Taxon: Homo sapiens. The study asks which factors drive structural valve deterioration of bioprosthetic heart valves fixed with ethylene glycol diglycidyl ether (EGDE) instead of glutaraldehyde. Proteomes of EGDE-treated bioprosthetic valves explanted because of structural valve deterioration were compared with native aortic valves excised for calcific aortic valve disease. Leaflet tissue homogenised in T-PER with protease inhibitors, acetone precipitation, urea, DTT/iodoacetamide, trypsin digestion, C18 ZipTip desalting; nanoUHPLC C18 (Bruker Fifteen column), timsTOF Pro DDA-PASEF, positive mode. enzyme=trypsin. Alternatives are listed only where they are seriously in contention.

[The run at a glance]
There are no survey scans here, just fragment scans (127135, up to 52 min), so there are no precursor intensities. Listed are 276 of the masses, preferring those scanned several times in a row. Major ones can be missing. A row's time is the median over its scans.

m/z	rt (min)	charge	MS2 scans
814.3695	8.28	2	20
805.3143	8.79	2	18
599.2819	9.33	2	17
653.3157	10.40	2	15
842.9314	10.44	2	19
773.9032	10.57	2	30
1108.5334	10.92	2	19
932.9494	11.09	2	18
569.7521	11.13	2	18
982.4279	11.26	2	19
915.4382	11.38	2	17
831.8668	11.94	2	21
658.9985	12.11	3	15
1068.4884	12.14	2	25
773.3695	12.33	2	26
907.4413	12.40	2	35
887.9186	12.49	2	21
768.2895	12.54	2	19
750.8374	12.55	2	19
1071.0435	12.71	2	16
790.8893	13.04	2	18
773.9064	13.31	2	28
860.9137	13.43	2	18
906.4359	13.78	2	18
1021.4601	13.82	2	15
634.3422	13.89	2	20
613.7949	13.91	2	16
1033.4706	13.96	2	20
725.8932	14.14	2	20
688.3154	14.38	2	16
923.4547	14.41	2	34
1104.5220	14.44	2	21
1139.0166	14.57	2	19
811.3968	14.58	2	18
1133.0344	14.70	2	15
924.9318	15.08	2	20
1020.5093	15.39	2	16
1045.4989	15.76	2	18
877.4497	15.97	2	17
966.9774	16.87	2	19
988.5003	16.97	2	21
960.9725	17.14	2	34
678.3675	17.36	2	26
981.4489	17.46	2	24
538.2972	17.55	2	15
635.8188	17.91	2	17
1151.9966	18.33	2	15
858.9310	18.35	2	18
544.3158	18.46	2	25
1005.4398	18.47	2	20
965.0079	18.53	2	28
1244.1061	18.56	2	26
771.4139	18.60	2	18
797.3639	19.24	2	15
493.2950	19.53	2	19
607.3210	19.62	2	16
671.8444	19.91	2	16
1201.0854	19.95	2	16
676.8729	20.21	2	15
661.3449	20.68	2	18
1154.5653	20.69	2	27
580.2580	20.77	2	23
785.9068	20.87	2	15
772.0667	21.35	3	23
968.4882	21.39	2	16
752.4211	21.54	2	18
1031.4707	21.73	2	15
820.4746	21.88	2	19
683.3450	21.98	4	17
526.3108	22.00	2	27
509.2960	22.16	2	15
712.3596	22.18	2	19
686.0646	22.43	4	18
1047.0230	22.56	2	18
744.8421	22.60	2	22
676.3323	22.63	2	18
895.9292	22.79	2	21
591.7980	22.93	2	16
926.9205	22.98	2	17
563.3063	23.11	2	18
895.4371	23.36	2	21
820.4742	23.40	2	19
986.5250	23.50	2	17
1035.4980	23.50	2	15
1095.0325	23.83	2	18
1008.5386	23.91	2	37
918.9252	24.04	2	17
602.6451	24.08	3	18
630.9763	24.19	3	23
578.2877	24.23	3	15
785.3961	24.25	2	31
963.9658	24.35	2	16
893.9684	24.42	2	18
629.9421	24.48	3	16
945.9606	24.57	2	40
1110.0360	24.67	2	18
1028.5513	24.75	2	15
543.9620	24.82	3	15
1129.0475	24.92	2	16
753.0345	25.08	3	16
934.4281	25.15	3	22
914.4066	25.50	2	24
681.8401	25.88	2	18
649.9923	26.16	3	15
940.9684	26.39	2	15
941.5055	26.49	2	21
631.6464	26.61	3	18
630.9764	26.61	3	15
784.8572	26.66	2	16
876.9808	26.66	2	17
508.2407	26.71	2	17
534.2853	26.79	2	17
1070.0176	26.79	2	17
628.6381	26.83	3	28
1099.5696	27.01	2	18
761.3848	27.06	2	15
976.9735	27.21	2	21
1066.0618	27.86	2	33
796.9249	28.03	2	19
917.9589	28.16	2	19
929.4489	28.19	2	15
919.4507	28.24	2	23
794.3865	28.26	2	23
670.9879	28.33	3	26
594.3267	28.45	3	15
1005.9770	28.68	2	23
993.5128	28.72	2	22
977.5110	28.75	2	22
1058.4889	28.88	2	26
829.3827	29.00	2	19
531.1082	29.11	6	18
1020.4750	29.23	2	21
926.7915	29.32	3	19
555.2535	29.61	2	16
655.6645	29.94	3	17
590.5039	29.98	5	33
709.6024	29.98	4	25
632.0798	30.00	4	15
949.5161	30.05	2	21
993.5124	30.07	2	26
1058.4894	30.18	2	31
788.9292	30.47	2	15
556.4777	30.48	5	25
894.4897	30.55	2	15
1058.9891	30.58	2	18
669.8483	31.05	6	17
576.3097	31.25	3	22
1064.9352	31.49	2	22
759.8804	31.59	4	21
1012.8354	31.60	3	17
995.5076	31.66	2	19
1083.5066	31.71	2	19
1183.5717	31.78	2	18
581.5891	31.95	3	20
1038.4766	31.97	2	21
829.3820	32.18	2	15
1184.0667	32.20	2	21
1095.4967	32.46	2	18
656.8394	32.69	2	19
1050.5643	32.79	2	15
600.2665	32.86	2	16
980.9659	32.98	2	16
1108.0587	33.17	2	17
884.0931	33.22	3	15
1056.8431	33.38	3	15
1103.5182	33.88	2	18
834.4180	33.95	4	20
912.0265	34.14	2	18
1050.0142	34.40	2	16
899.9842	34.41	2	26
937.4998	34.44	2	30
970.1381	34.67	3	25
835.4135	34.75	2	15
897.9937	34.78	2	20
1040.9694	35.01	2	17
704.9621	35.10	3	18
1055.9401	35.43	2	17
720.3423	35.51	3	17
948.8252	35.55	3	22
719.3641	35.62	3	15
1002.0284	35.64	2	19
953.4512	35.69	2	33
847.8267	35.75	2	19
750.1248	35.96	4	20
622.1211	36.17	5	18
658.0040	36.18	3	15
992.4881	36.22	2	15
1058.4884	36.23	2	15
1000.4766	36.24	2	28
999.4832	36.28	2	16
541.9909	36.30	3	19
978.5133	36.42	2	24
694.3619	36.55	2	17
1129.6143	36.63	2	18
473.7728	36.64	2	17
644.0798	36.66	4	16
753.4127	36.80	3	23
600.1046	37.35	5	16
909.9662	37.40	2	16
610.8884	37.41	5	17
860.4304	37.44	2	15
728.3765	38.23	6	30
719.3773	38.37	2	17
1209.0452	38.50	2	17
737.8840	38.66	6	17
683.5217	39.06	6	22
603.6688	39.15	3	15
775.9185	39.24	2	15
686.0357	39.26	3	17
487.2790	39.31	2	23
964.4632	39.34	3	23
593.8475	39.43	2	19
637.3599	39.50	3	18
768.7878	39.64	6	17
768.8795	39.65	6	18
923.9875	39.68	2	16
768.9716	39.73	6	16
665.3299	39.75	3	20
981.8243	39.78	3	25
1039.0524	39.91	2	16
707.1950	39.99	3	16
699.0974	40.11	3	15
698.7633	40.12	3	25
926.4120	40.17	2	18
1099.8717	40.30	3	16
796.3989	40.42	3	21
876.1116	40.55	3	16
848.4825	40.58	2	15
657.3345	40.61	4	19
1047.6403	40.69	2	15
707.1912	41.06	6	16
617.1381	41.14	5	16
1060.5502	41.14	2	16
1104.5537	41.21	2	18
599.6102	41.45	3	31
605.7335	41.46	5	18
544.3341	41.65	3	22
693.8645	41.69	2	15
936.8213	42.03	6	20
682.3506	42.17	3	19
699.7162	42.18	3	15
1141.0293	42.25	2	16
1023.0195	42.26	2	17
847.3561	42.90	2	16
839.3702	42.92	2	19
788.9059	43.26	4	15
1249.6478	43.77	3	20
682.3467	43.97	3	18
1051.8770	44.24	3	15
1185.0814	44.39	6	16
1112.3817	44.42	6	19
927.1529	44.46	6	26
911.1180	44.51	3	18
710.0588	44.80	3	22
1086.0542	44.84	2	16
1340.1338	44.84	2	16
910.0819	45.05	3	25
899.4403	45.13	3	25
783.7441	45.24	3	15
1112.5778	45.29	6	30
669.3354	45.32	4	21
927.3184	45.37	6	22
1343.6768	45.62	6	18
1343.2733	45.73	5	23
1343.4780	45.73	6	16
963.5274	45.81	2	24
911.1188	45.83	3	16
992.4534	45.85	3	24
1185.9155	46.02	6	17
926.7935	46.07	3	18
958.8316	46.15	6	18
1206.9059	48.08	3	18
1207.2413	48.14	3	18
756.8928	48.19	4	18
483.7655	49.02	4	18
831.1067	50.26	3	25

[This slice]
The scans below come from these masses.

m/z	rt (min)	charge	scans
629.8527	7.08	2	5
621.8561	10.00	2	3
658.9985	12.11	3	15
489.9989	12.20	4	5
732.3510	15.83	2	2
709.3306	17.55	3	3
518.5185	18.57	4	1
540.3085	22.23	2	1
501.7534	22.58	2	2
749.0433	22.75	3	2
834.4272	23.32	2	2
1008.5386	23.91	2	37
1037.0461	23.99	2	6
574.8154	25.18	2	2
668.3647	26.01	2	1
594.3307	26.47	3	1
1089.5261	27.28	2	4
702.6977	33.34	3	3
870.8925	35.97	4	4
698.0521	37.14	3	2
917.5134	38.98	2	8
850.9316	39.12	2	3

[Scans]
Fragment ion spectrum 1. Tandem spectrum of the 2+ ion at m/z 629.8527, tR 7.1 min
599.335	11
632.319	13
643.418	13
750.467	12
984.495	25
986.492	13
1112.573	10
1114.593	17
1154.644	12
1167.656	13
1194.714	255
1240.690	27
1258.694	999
Assigned peaks: y6 = 643.418; b10 = 984.495; b11 +K = 1112.573; y11-17 = 1154.644; precursor = 1258.694
Top hit: SGM[+15.9949]APRPSLAKK 0.65 or SGMAP[+15.9949]RPSLAKK 0.10 or anything else 0.25
The peaks do not settle the modification site.

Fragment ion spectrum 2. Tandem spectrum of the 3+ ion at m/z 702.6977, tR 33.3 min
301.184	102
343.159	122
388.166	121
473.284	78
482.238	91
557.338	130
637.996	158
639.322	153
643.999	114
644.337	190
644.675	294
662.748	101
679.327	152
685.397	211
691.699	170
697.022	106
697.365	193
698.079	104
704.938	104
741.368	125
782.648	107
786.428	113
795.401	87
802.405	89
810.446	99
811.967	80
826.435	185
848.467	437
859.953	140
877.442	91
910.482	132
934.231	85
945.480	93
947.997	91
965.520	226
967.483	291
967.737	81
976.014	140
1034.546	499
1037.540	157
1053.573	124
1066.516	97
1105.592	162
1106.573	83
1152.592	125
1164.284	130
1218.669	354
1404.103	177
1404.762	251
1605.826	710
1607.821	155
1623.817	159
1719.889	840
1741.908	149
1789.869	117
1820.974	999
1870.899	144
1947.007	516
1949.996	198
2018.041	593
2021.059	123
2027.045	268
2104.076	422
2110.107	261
Assigned peaks: y3 +PGK = 301.184; y5 +QK = 557.338; y6 +Q = 685.397; y7 +Y = 848.467; y8 +W = 1034.546; y9 +A = 1105.592; y10 +L = 1218.669; y11 +W = 1404.762; y15(2+) = 910.482; y16-18(2+) = 965.520; y17-17 = 2018.041; precursor-17(3+) = 697.022
Top hit: ASQSINTWLAWYQQKPGK 0.99

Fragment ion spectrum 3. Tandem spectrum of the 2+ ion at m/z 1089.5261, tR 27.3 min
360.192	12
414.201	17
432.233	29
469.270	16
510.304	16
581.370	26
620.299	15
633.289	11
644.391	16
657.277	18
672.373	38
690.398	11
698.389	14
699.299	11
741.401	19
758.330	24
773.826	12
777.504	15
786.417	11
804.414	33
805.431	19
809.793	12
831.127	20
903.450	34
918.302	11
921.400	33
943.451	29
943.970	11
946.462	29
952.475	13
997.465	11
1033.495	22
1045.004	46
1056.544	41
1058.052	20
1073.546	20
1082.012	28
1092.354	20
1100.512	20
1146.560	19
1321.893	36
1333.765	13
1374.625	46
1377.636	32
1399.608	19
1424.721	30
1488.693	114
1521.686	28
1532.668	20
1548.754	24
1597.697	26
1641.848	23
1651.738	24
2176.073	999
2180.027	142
Assigned peaks: y9 = 946.462; y10 +S = 1033.495; y13 +PDE = 1374.625; y14 +N = 1488.693; y15 +Y = 1651.738; y18(2+) +QLT = 997.465; b7 = 804.414; b19(2+) = 1045.004; b6-18 = 672.373; b7-18 = 786.417; b17-17(2+) = 943.451
Top hit: AIQLTYNPDESSKPNMIDAA 0.90

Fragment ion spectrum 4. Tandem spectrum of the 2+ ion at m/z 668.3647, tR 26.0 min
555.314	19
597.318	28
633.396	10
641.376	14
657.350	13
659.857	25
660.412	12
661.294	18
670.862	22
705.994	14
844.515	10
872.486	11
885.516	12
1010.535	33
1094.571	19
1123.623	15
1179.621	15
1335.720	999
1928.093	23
Assigned peaks: y9 = 1094.571; y10(2+) +V = 597.318; b6 = 555.314; precursor-17(2+) = 659.857; precursor = 1335.720
Top hit: AAVLEAMTAFRR 0.90

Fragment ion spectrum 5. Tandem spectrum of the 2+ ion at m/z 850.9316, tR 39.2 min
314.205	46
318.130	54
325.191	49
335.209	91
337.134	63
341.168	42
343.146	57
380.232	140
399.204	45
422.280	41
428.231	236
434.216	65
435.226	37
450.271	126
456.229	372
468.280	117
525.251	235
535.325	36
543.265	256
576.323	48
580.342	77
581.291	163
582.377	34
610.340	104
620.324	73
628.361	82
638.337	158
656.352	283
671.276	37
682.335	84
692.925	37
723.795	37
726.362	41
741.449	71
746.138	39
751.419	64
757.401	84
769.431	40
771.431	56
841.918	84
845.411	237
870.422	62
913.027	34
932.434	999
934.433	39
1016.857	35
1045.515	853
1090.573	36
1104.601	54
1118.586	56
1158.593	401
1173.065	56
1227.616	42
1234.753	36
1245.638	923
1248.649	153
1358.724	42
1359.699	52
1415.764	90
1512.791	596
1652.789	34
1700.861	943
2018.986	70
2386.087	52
Assigned peaks: y3 +VC[+57.0215]R = 434.216; y4 +F = 581.291; y5 +T = 682.335; y6 +Y = 845.411; y7 +S = 932.434; y8 +I = 1045.515; y9 +L = 1158.593; y10 +S = 1245.638; y11 +L = 1358.724; y13 +PG = 1512.791; b4 = 343.146; b5 +L = 456.229; b6 +S = 543.265; b7 +L = 656.352; b8 +I = 769.431; y10-18 = 1227.616; b6-18 = 525.251; b7-18 = 638.337; b8-18 = 751.419; precursor-18(2+) = 841.918; precursor = 1700.861; internal GPGL = 325.191
Top hit: MGPGLSLISYTFVC[+57.0215]R 0.99

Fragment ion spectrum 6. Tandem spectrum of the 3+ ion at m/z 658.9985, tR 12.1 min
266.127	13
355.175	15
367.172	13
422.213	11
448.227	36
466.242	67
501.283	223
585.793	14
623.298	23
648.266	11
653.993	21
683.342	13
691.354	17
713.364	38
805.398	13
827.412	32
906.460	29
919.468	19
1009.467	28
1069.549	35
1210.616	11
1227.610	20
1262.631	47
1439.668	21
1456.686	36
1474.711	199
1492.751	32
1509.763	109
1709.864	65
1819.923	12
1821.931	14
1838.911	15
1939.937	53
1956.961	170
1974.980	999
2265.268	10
Assigned peaks: y4 = 501.283; y6 +PD = 713.364; y7 +N = 827.412; y10 +GGK = 1069.549; y11(2+) +T = 585.793; y14 +PQN = 1509.763; y16 +TV = 1709.864; y17(2+) +Q = 919.468; b2 +HQ = 266.127; b3 +T = 367.172; b4 +V = 466.242; b6 +PQ = 691.354; b7 +N = 805.398; b8 +T = 906.460; b12 = 1262.631; b14 +PD = 1474.711; y17-18 = 1819.923; b4-18 = 448.227; b12-17(2+) = 623.298; b14-18 = 1456.686; precursor = 1974.980; internal PWA = 355.175
Top hit: HQTVPQNTGGKNPDPWAK 0.99

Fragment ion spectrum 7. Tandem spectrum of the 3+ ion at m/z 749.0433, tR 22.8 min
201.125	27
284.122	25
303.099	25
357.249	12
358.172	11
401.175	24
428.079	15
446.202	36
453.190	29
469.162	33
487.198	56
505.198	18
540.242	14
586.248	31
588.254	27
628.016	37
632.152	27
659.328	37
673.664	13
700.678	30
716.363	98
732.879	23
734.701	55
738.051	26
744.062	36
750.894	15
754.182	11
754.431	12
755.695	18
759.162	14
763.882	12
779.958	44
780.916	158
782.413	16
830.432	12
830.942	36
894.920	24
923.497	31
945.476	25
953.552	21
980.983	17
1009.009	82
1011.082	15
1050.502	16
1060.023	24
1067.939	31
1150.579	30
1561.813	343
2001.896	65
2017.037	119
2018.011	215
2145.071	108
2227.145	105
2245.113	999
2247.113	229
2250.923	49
Assigned peaks: y3 +PLK = 357.249; y8 = 953.552; y13(2+) = 780.916; y14(2+) +V = 830.432; y18 = 2017.037; y18(2+) = 1009.009; b6 = 586.248; a2 = 201.125; precursor = 2245.113
Top hit: VEGDNAVPMQHNNRPTQPLK 0.80 or anything else 0.20

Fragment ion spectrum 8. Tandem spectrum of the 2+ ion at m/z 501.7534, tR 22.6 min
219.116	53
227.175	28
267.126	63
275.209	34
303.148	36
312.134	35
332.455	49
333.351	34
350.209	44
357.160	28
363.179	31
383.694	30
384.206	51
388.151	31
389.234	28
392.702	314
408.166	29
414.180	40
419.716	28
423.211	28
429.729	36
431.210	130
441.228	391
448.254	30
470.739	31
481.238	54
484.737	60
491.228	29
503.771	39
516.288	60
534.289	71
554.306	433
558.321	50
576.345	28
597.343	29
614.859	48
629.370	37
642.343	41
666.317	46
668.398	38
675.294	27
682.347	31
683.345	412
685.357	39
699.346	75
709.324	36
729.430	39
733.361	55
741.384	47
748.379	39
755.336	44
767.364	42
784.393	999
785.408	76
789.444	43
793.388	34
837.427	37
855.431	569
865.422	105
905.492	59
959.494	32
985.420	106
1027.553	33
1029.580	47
Assigned peaks: y3 +HER = 441.228; y4 +L = 554.306; y5 +E = 683.345; y6 +T = 784.393; y6(2+) = 392.702; y7 +A = 855.431; b2 +FA = 219.116; b6 = 699.346; y3-18 = 423.211; y5-17 = 666.317; y6-17 = 767.364; y6-18(2+) = 383.694; y7-18 = 837.427; internal TELH = 481.238
Top hit: FATELHER 0.99

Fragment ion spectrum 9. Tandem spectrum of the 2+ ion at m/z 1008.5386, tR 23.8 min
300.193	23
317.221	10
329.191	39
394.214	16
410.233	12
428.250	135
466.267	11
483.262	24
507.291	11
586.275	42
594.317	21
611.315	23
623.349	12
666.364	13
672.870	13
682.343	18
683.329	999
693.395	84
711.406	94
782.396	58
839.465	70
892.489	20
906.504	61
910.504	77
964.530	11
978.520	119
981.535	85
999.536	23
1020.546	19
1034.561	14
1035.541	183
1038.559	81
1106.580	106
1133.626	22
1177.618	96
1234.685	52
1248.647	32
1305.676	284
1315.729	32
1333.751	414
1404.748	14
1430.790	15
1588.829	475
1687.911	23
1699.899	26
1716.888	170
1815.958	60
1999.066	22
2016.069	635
Assigned peaks: y3 +PGR = 329.191; y5 +PC[+57.0215] = 586.275; y6 +P = 683.329; y7 +V = 782.396; y9 +PV = 978.520; y10 +G = 1035.541; y11 +A = 1106.580; y12 +A = 1177.618; y13 +A = 1248.647; y14 +G = 1305.676; y15 +V = 1404.748; y17 +PS = 1588.829; y18 +Q = 1716.888; y19 +V = 1815.958; b3 +TVV = 300.193; b4 +Q = 428.250; b7 +PSV = 711.406; b9 +GA = 839.465; b10 +A = 910.504; b11 +A = 981.535; b12 +G = 1038.559; b14 +PV = 1234.685; b15 +V = 1333.751; b16 +P = 1430.790; b5-18 = 507.291; b6-18 = 594.317; b7-18 = 693.395; b10-18 = 892.489; b12-18 = 1020.546; b15-18 = 1315.729; precursor-18(2+) = 999.536; precursor = 2016.069
Top hit: TVVQPSVGAAAGPVVPPC[+57.0215]PGR 0.99

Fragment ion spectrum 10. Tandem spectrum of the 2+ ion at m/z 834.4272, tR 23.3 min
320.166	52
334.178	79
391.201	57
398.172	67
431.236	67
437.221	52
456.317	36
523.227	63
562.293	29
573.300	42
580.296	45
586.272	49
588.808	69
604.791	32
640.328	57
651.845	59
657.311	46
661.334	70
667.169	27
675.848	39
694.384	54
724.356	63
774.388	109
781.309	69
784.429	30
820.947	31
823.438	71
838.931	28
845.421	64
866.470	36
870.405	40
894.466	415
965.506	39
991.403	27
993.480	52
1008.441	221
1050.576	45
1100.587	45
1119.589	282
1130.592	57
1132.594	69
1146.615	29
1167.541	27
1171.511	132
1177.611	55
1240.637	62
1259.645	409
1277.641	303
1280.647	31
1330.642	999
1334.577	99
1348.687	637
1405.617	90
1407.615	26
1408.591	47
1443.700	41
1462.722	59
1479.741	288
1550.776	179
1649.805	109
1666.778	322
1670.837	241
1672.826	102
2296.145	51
Assigned peaks: y3 +MAV = 320.166; y4 +A = 391.201; y8 = 774.388; y9 +A = 845.421; b7 = 724.356; b8 +V = 823.438; b9 +A = 894.466; b11 +PQ = 1119.589; b12(2+) +G = 588.808; b13 +T = 1277.641; b14 +A = 1348.687; b15 +M = 1479.741; b16 +A = 1550.776; y12-17 = 1177.611; b12-17(2+) = 580.296; b13-18 = 1259.645; b15-17 = 1462.722; internal PQGTAM = 586.272
Top hit: AEATTLHVAPQGTAMAV 0.99

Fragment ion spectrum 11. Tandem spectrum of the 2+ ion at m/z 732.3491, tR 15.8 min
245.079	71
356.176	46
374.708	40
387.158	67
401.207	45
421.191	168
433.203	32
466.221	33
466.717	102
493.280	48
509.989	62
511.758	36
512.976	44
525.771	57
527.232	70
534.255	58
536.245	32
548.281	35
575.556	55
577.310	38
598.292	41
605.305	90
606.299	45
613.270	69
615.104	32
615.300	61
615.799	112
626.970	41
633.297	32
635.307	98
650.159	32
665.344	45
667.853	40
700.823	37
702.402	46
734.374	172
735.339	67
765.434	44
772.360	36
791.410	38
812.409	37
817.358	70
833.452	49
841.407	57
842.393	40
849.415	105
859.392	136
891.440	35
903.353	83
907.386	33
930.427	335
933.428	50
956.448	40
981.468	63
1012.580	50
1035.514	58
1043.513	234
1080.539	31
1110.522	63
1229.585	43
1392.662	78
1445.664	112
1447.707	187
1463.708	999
Assigned peaks: y3 +EER = 433.203; y4 +T = 534.255; y5 +T = 635.307; y6 +H = 772.360; y7 +S = 859.392; y8 +A = 930.427; y9 +I = 1043.513; y10 +W = 1229.585; y10(2+) = 615.300; y11 +Y = 1392.662; b3 +AYW = 421.191; b5 +IA = 605.305; y10-18(2+) = 606.299; a5 = 577.310
Top hit: AYWIASHTTEER 0.99

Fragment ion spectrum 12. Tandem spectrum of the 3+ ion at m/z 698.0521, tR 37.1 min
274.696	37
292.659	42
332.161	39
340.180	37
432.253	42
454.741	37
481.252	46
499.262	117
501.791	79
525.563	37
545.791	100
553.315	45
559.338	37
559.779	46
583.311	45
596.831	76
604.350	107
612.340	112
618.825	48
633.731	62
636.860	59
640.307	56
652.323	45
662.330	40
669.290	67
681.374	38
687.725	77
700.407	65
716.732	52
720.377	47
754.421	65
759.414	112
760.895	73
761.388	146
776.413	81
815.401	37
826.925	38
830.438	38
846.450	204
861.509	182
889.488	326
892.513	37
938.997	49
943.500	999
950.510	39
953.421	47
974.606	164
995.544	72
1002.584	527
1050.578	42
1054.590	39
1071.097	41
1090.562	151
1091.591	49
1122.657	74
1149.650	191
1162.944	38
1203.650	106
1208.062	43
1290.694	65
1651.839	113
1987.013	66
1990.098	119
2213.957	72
Assigned peaks: y4 = 499.262; y5 +I = 612.340; y6 +F = 759.414; y7 +S = 846.450; y8 +P = 943.500; y9 +F = 1090.562; y9(2+) = 545.791; y10 +L = 1203.650; b5(2+) = 340.180; b6 +P = 776.413; b7 +I = 889.488; b8 +L = 1002.584; b8(2+) = 501.791; b9 +F = 1149.650; y4-18 = 481.252; b5-17 = 662.330; internal FPS = 332.161
Top hit: FFIRDPILFPSFIHSQK 0.99

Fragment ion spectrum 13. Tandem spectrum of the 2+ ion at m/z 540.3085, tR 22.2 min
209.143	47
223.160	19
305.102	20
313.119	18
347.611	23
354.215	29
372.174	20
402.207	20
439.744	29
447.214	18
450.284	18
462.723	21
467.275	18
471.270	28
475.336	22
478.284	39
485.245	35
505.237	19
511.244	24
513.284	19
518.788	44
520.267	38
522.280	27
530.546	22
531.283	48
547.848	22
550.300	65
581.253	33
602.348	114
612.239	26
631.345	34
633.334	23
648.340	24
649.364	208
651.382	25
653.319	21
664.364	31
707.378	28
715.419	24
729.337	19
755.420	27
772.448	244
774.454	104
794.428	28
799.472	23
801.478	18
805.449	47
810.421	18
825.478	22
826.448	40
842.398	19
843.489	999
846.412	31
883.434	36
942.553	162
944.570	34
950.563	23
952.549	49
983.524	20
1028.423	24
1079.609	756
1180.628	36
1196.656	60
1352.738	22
Assigned peaks: y5 = 602.348; y6 +L = 715.419; y7 +G = 772.448; y8 +A = 843.489; y9 +V = 942.553; b5 = 478.284; b6 +W = 664.364; y7-17 = 755.420; y8-17 = 826.448; a2 = 209.143; a5 = 450.284
Top hit: HVAGLWAGLR 0.99

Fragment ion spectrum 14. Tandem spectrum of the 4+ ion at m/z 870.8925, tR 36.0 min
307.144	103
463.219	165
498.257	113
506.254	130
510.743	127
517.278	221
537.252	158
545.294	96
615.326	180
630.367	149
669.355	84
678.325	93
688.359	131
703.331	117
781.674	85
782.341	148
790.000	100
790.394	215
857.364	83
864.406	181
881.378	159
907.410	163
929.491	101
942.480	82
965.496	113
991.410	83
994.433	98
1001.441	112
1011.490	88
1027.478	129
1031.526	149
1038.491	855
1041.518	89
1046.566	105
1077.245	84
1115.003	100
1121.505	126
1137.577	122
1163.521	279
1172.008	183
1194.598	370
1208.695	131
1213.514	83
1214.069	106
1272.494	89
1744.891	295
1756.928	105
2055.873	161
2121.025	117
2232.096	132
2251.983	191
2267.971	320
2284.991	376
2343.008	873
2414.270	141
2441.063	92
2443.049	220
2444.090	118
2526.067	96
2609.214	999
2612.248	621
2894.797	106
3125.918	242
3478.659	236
Assigned peaks: no assignments
Top hit: no peptide assigned

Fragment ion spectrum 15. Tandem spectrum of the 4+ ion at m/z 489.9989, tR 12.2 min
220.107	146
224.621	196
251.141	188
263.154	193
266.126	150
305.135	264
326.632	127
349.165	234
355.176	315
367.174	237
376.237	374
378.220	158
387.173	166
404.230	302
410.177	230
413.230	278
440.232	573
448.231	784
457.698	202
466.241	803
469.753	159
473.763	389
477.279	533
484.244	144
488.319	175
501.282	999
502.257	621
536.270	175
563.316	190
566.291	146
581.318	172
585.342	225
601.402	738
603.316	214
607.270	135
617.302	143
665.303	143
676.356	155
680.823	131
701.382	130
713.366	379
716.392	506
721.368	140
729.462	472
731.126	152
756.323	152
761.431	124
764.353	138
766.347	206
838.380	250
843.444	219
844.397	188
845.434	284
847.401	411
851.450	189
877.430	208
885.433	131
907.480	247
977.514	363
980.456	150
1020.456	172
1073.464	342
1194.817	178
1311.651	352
Assigned peaks: no assignments
Top hit: no confident match

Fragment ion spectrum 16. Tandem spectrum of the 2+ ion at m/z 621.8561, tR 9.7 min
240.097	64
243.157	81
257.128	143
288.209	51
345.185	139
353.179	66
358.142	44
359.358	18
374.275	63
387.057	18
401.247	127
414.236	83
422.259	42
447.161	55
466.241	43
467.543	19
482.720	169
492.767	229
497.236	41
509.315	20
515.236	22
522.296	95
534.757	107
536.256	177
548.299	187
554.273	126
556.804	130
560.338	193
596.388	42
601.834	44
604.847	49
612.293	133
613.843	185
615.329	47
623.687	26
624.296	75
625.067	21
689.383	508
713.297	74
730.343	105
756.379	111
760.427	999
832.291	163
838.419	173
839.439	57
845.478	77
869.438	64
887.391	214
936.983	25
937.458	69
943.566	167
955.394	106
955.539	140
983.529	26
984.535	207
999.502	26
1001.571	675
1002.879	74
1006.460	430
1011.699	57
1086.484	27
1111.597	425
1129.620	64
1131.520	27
Assigned peaks: y3 +KVK = 374.275; y5 +GE = 560.338; y6 +E = 689.383; y7 +A = 760.427; y9 +QI = 1001.571; y10 +Q = 1129.620; b8 = 869.438; y9-17 = 984.535; y9-17(2+) = 492.767; y10-18 = 1111.597; y10-17(2+) = 556.804; b3-17 = 353.179; internal GEKV = 414.236
Top hit: IQQIAEGEKVK 0.99

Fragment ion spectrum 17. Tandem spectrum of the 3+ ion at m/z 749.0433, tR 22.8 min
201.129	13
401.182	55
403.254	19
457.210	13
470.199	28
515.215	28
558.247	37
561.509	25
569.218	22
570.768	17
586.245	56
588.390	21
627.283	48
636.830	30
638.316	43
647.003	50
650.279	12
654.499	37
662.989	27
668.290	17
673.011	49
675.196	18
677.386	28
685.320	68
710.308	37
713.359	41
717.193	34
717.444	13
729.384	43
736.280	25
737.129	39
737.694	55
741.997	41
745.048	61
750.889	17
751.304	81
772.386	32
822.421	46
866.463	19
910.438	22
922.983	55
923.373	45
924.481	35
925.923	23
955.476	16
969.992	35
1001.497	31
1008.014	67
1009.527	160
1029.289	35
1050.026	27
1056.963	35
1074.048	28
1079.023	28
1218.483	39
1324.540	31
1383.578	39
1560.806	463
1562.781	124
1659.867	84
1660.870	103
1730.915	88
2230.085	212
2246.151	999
Assigned peaks: y13 = 1560.806; y14 +V = 1659.867; y15 +A = 1730.915; y16(2+) +N = 922.983; y18(3+) +GD = 673.011; b5 = 515.215; b6 +A = 586.245; b7 +V = 685.320; b19(2+) = 1050.026; y13-17(2+) = 772.386; b6-17 = 569.218; b7-17 = 668.290; y14 iso1 = 1660.870
Top hit: VEGDNAVPMQHNNRPTQPLK 0.85 or anything else 0.15

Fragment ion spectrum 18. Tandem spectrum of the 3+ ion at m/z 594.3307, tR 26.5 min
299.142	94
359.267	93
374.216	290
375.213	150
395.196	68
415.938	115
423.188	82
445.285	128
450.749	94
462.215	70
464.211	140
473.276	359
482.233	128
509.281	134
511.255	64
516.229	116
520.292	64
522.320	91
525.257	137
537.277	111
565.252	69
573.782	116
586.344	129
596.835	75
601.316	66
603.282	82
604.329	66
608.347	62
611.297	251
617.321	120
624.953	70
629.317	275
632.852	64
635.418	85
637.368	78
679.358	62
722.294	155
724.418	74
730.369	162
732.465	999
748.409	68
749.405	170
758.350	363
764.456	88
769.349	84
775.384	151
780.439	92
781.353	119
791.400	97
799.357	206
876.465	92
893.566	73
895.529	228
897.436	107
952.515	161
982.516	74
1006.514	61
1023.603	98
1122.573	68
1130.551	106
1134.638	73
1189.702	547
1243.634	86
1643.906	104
Assigned peaks: y3 +VLK = 359.267; y4 +Y = 522.320; y5 +L = 635.418; y6 +P = 732.465; y7 +Y = 895.529; y14 = 1643.906; b4 = 395.196; b5 +S = 482.233; b7 +FE = 758.350; b9(2+) +KY = 525.257; b10(2+) +P = 573.782; y9-18 = 1134.638; b6-18 = 611.297; internal PLYV = 473.276
Top hit: HIGSSFEKYPLYVLK 0.90

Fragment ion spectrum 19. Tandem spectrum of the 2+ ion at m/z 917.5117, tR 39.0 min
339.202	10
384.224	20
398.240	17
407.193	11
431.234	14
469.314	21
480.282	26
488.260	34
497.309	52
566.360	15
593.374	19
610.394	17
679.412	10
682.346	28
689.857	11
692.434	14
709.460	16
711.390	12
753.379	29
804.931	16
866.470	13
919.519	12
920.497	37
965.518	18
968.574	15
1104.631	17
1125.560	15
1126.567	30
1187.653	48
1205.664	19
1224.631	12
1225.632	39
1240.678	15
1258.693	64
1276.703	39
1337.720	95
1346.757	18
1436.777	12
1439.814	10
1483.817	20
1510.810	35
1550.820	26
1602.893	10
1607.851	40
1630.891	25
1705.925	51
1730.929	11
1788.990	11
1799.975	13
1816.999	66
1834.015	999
Assigned peaks: y4 = 488.260; y5 +H[+57.0215] = 682.346; y6 +A = 753.379; y7 +L = 866.470; y8 +V = 965.518; y9 +C[+57.0215] = 1125.560; y10 +V = 1224.631; y11 +L = 1337.720; y12 +V = 1436.777; y13 +N = 1550.820; y14 +G = 1607.851; b4 = 398.240; b5 +V = 497.309; b6 +L = 610.394; b7 +V = 709.460; b9 +C[+57.0215]V = 968.574; b12 +LAH[+57.0215] = 1346.757; b13 +H = 1483.817; b14 +F = 1630.891; b5-17 = 480.282; b6-17 = 593.374; b7-17 = 692.434; a5 = 469.314; a14 = 1602.893; precursor = 1834.015; internal LGNV = 384.224
Top hit: LLGNVLVC[+57.0215]VLAH[+57.0215]HFGK 0.75 or anything else 0.25

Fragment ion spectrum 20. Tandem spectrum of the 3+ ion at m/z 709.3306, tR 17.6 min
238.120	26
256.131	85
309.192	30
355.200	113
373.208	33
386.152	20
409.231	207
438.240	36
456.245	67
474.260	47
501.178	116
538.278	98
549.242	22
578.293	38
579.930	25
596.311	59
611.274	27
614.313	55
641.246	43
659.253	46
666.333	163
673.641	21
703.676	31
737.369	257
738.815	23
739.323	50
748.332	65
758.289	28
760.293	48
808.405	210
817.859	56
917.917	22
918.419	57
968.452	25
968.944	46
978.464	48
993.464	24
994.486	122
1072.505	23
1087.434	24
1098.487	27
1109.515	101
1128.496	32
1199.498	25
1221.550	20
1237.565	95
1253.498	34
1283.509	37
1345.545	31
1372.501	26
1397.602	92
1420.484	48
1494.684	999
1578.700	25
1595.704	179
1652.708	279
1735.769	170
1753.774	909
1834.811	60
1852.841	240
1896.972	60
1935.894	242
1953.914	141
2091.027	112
Assigned peaks: y3 +PHR = 409.231; y4 +E = 538.278; y5 +Q = 666.333; y6 +A = 737.369; y7 +A = 808.405; y8 +W = 994.486; y9 +D = 1109.515; y10 +Q = 1237.565; y11 +C[+57.0215] = 1397.602; y13 +TP = 1595.704; y15 +TG = 1753.774; y16 +V = 1852.841; b4 = 373.208; b5 +T = 474.260; y12-17(2+) = 739.323; y14-18(2+) = 817.859; y15-18 = 1735.769; y16-18(2+) = 917.917; y16-17(2+) = 918.419; y17-18 = 1935.894; y17-18(2+) = 968.452; y17-17(2+) = 968.944; b3-18 = 256.131; b4-18 = 355.200; b5-18 = 456.245; b7-18 = 614.313; internal PC[+57.0215]Q = 386.152; internal PC[+57.0215]QD = 501.178; internal PC[+57.0215]QDWA = 758.289
Top hit: ATTVTGTPC[+57.0215]QDWAAQEPHR 0.99

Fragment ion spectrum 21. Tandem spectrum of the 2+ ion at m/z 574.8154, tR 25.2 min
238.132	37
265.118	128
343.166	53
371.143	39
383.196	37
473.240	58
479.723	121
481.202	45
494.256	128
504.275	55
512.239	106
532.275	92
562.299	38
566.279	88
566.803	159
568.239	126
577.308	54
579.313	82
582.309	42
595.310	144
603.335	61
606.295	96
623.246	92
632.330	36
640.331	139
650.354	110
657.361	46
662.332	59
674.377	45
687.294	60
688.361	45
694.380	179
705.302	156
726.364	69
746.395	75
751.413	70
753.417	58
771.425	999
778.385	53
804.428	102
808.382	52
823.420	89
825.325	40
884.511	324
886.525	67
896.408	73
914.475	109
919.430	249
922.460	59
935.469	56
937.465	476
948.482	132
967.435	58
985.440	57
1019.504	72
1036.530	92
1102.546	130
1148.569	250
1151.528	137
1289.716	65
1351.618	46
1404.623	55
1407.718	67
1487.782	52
Assigned peaks: y5 = 603.335; y6 +A = 674.377; y7 +P = 771.425; y8 +L = 884.511; b2 +TY = 265.118; y7-18 = 753.417; internal PAVD = 383.196; internal PAVDE = 512.239; internal PAVDEK = 640.331
Top hit: TYLPAVDEKL 0.99

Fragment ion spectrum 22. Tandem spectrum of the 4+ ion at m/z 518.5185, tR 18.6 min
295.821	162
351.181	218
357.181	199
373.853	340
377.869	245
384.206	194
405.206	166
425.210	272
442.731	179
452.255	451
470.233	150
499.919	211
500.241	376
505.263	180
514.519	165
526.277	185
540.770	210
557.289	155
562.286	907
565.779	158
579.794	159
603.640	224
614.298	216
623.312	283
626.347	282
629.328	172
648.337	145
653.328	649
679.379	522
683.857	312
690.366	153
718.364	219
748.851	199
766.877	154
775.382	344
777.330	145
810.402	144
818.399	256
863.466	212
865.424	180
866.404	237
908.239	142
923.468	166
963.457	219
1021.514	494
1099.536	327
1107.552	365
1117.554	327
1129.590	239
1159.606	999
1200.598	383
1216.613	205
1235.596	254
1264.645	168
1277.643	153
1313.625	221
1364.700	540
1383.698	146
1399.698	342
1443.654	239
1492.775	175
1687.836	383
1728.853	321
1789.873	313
Assigned peaks: y4 = 452.255; y6 +VQ = 679.379; y10 = 1107.552; y16 = 1687.836; b3 +FVH = 384.206; b8 = 865.424; b10 +VG = 1021.514; b11(2+) +H = 579.794; b12(2+) +S = 623.312; b15(2+) +FVQ = 810.402; y7-17(2+) = 405.206; y13-17 = 1383.698; b6-18 = 653.328; b12-18(2+) = 614.298; internal VHTS = 425.210
Top hit: FVHTSVHGVGHSFVQSAFK 0.90

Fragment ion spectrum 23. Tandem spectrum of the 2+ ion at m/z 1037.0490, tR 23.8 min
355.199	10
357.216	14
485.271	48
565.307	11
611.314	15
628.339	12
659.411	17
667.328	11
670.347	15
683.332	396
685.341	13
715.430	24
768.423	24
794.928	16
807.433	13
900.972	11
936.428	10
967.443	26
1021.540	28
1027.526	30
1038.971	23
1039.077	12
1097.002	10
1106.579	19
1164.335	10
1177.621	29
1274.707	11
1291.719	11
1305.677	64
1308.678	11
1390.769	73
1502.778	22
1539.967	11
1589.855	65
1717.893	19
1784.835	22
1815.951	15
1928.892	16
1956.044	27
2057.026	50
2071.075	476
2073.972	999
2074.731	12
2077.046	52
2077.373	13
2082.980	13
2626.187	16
Assigned peaks: y6 = 683.332; y11 = 1106.579; y12 +A = 1177.621; y14 +GA = 1305.677; y17(2+) +PSV = 794.928; y19 +VQ = 1815.951; b3 +[+57.0215]-TVV = 357.216; b4 +Q = 485.271; b7 +PSV = 768.423; b14 = 1291.719; b15 +V = 1390.769; b5-17 = 565.307; b8-18 = 807.433; b11-17 = 1021.540
Top hit: [+57.0215]-TVVQPSVGAAAGPVVPPC[+57.0215]PGR 0.40 or anything else 0.60

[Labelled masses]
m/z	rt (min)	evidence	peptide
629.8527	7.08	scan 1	SGM[+15.9949]APRPSLAKK (uncertain)
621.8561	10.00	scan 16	IQQIAEGEKVK
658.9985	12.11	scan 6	HQTVPQNTGGKNPDPWAK
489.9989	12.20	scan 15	unlabelled
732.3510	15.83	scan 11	AYWIASHTTEER
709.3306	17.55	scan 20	ATTVTGTPC[+57.0215]QDWAAQEPHR
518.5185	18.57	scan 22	FVHTSVHGVGHSFVQSAFK
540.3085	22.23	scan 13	HVAGLWAGLR
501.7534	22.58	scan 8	FATELHER
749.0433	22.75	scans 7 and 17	VEGDNAVPMQHNNRPTQPLK
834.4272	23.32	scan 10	AEATTLHVAPQGTAMAV
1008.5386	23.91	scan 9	TVVQPSVGAAAGPVVPPC[+57.0215]PGR
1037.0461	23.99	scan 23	[+57.0215]-TVVQPSVGAAAGPVVPPC[+57.0215]PGR (only a guess)
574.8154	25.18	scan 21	TYLPAVDEKL
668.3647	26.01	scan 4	AAVLEAMTAFRR
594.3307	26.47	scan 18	HIGSSFEKYPLYVLK
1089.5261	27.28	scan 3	AIQLTYNPDESSKPNMIDAA
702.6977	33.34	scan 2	ASQSINTWLAWYQQKPGK
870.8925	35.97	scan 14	unlabelled
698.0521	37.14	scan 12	FFIRDPILFPSFIHSQK
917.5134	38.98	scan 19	LLGNVLVC[+57.0215]VLAH[+57.0215]HFGK (uncertain)
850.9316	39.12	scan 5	MGPGLSLISYTFVC[+57.0215]R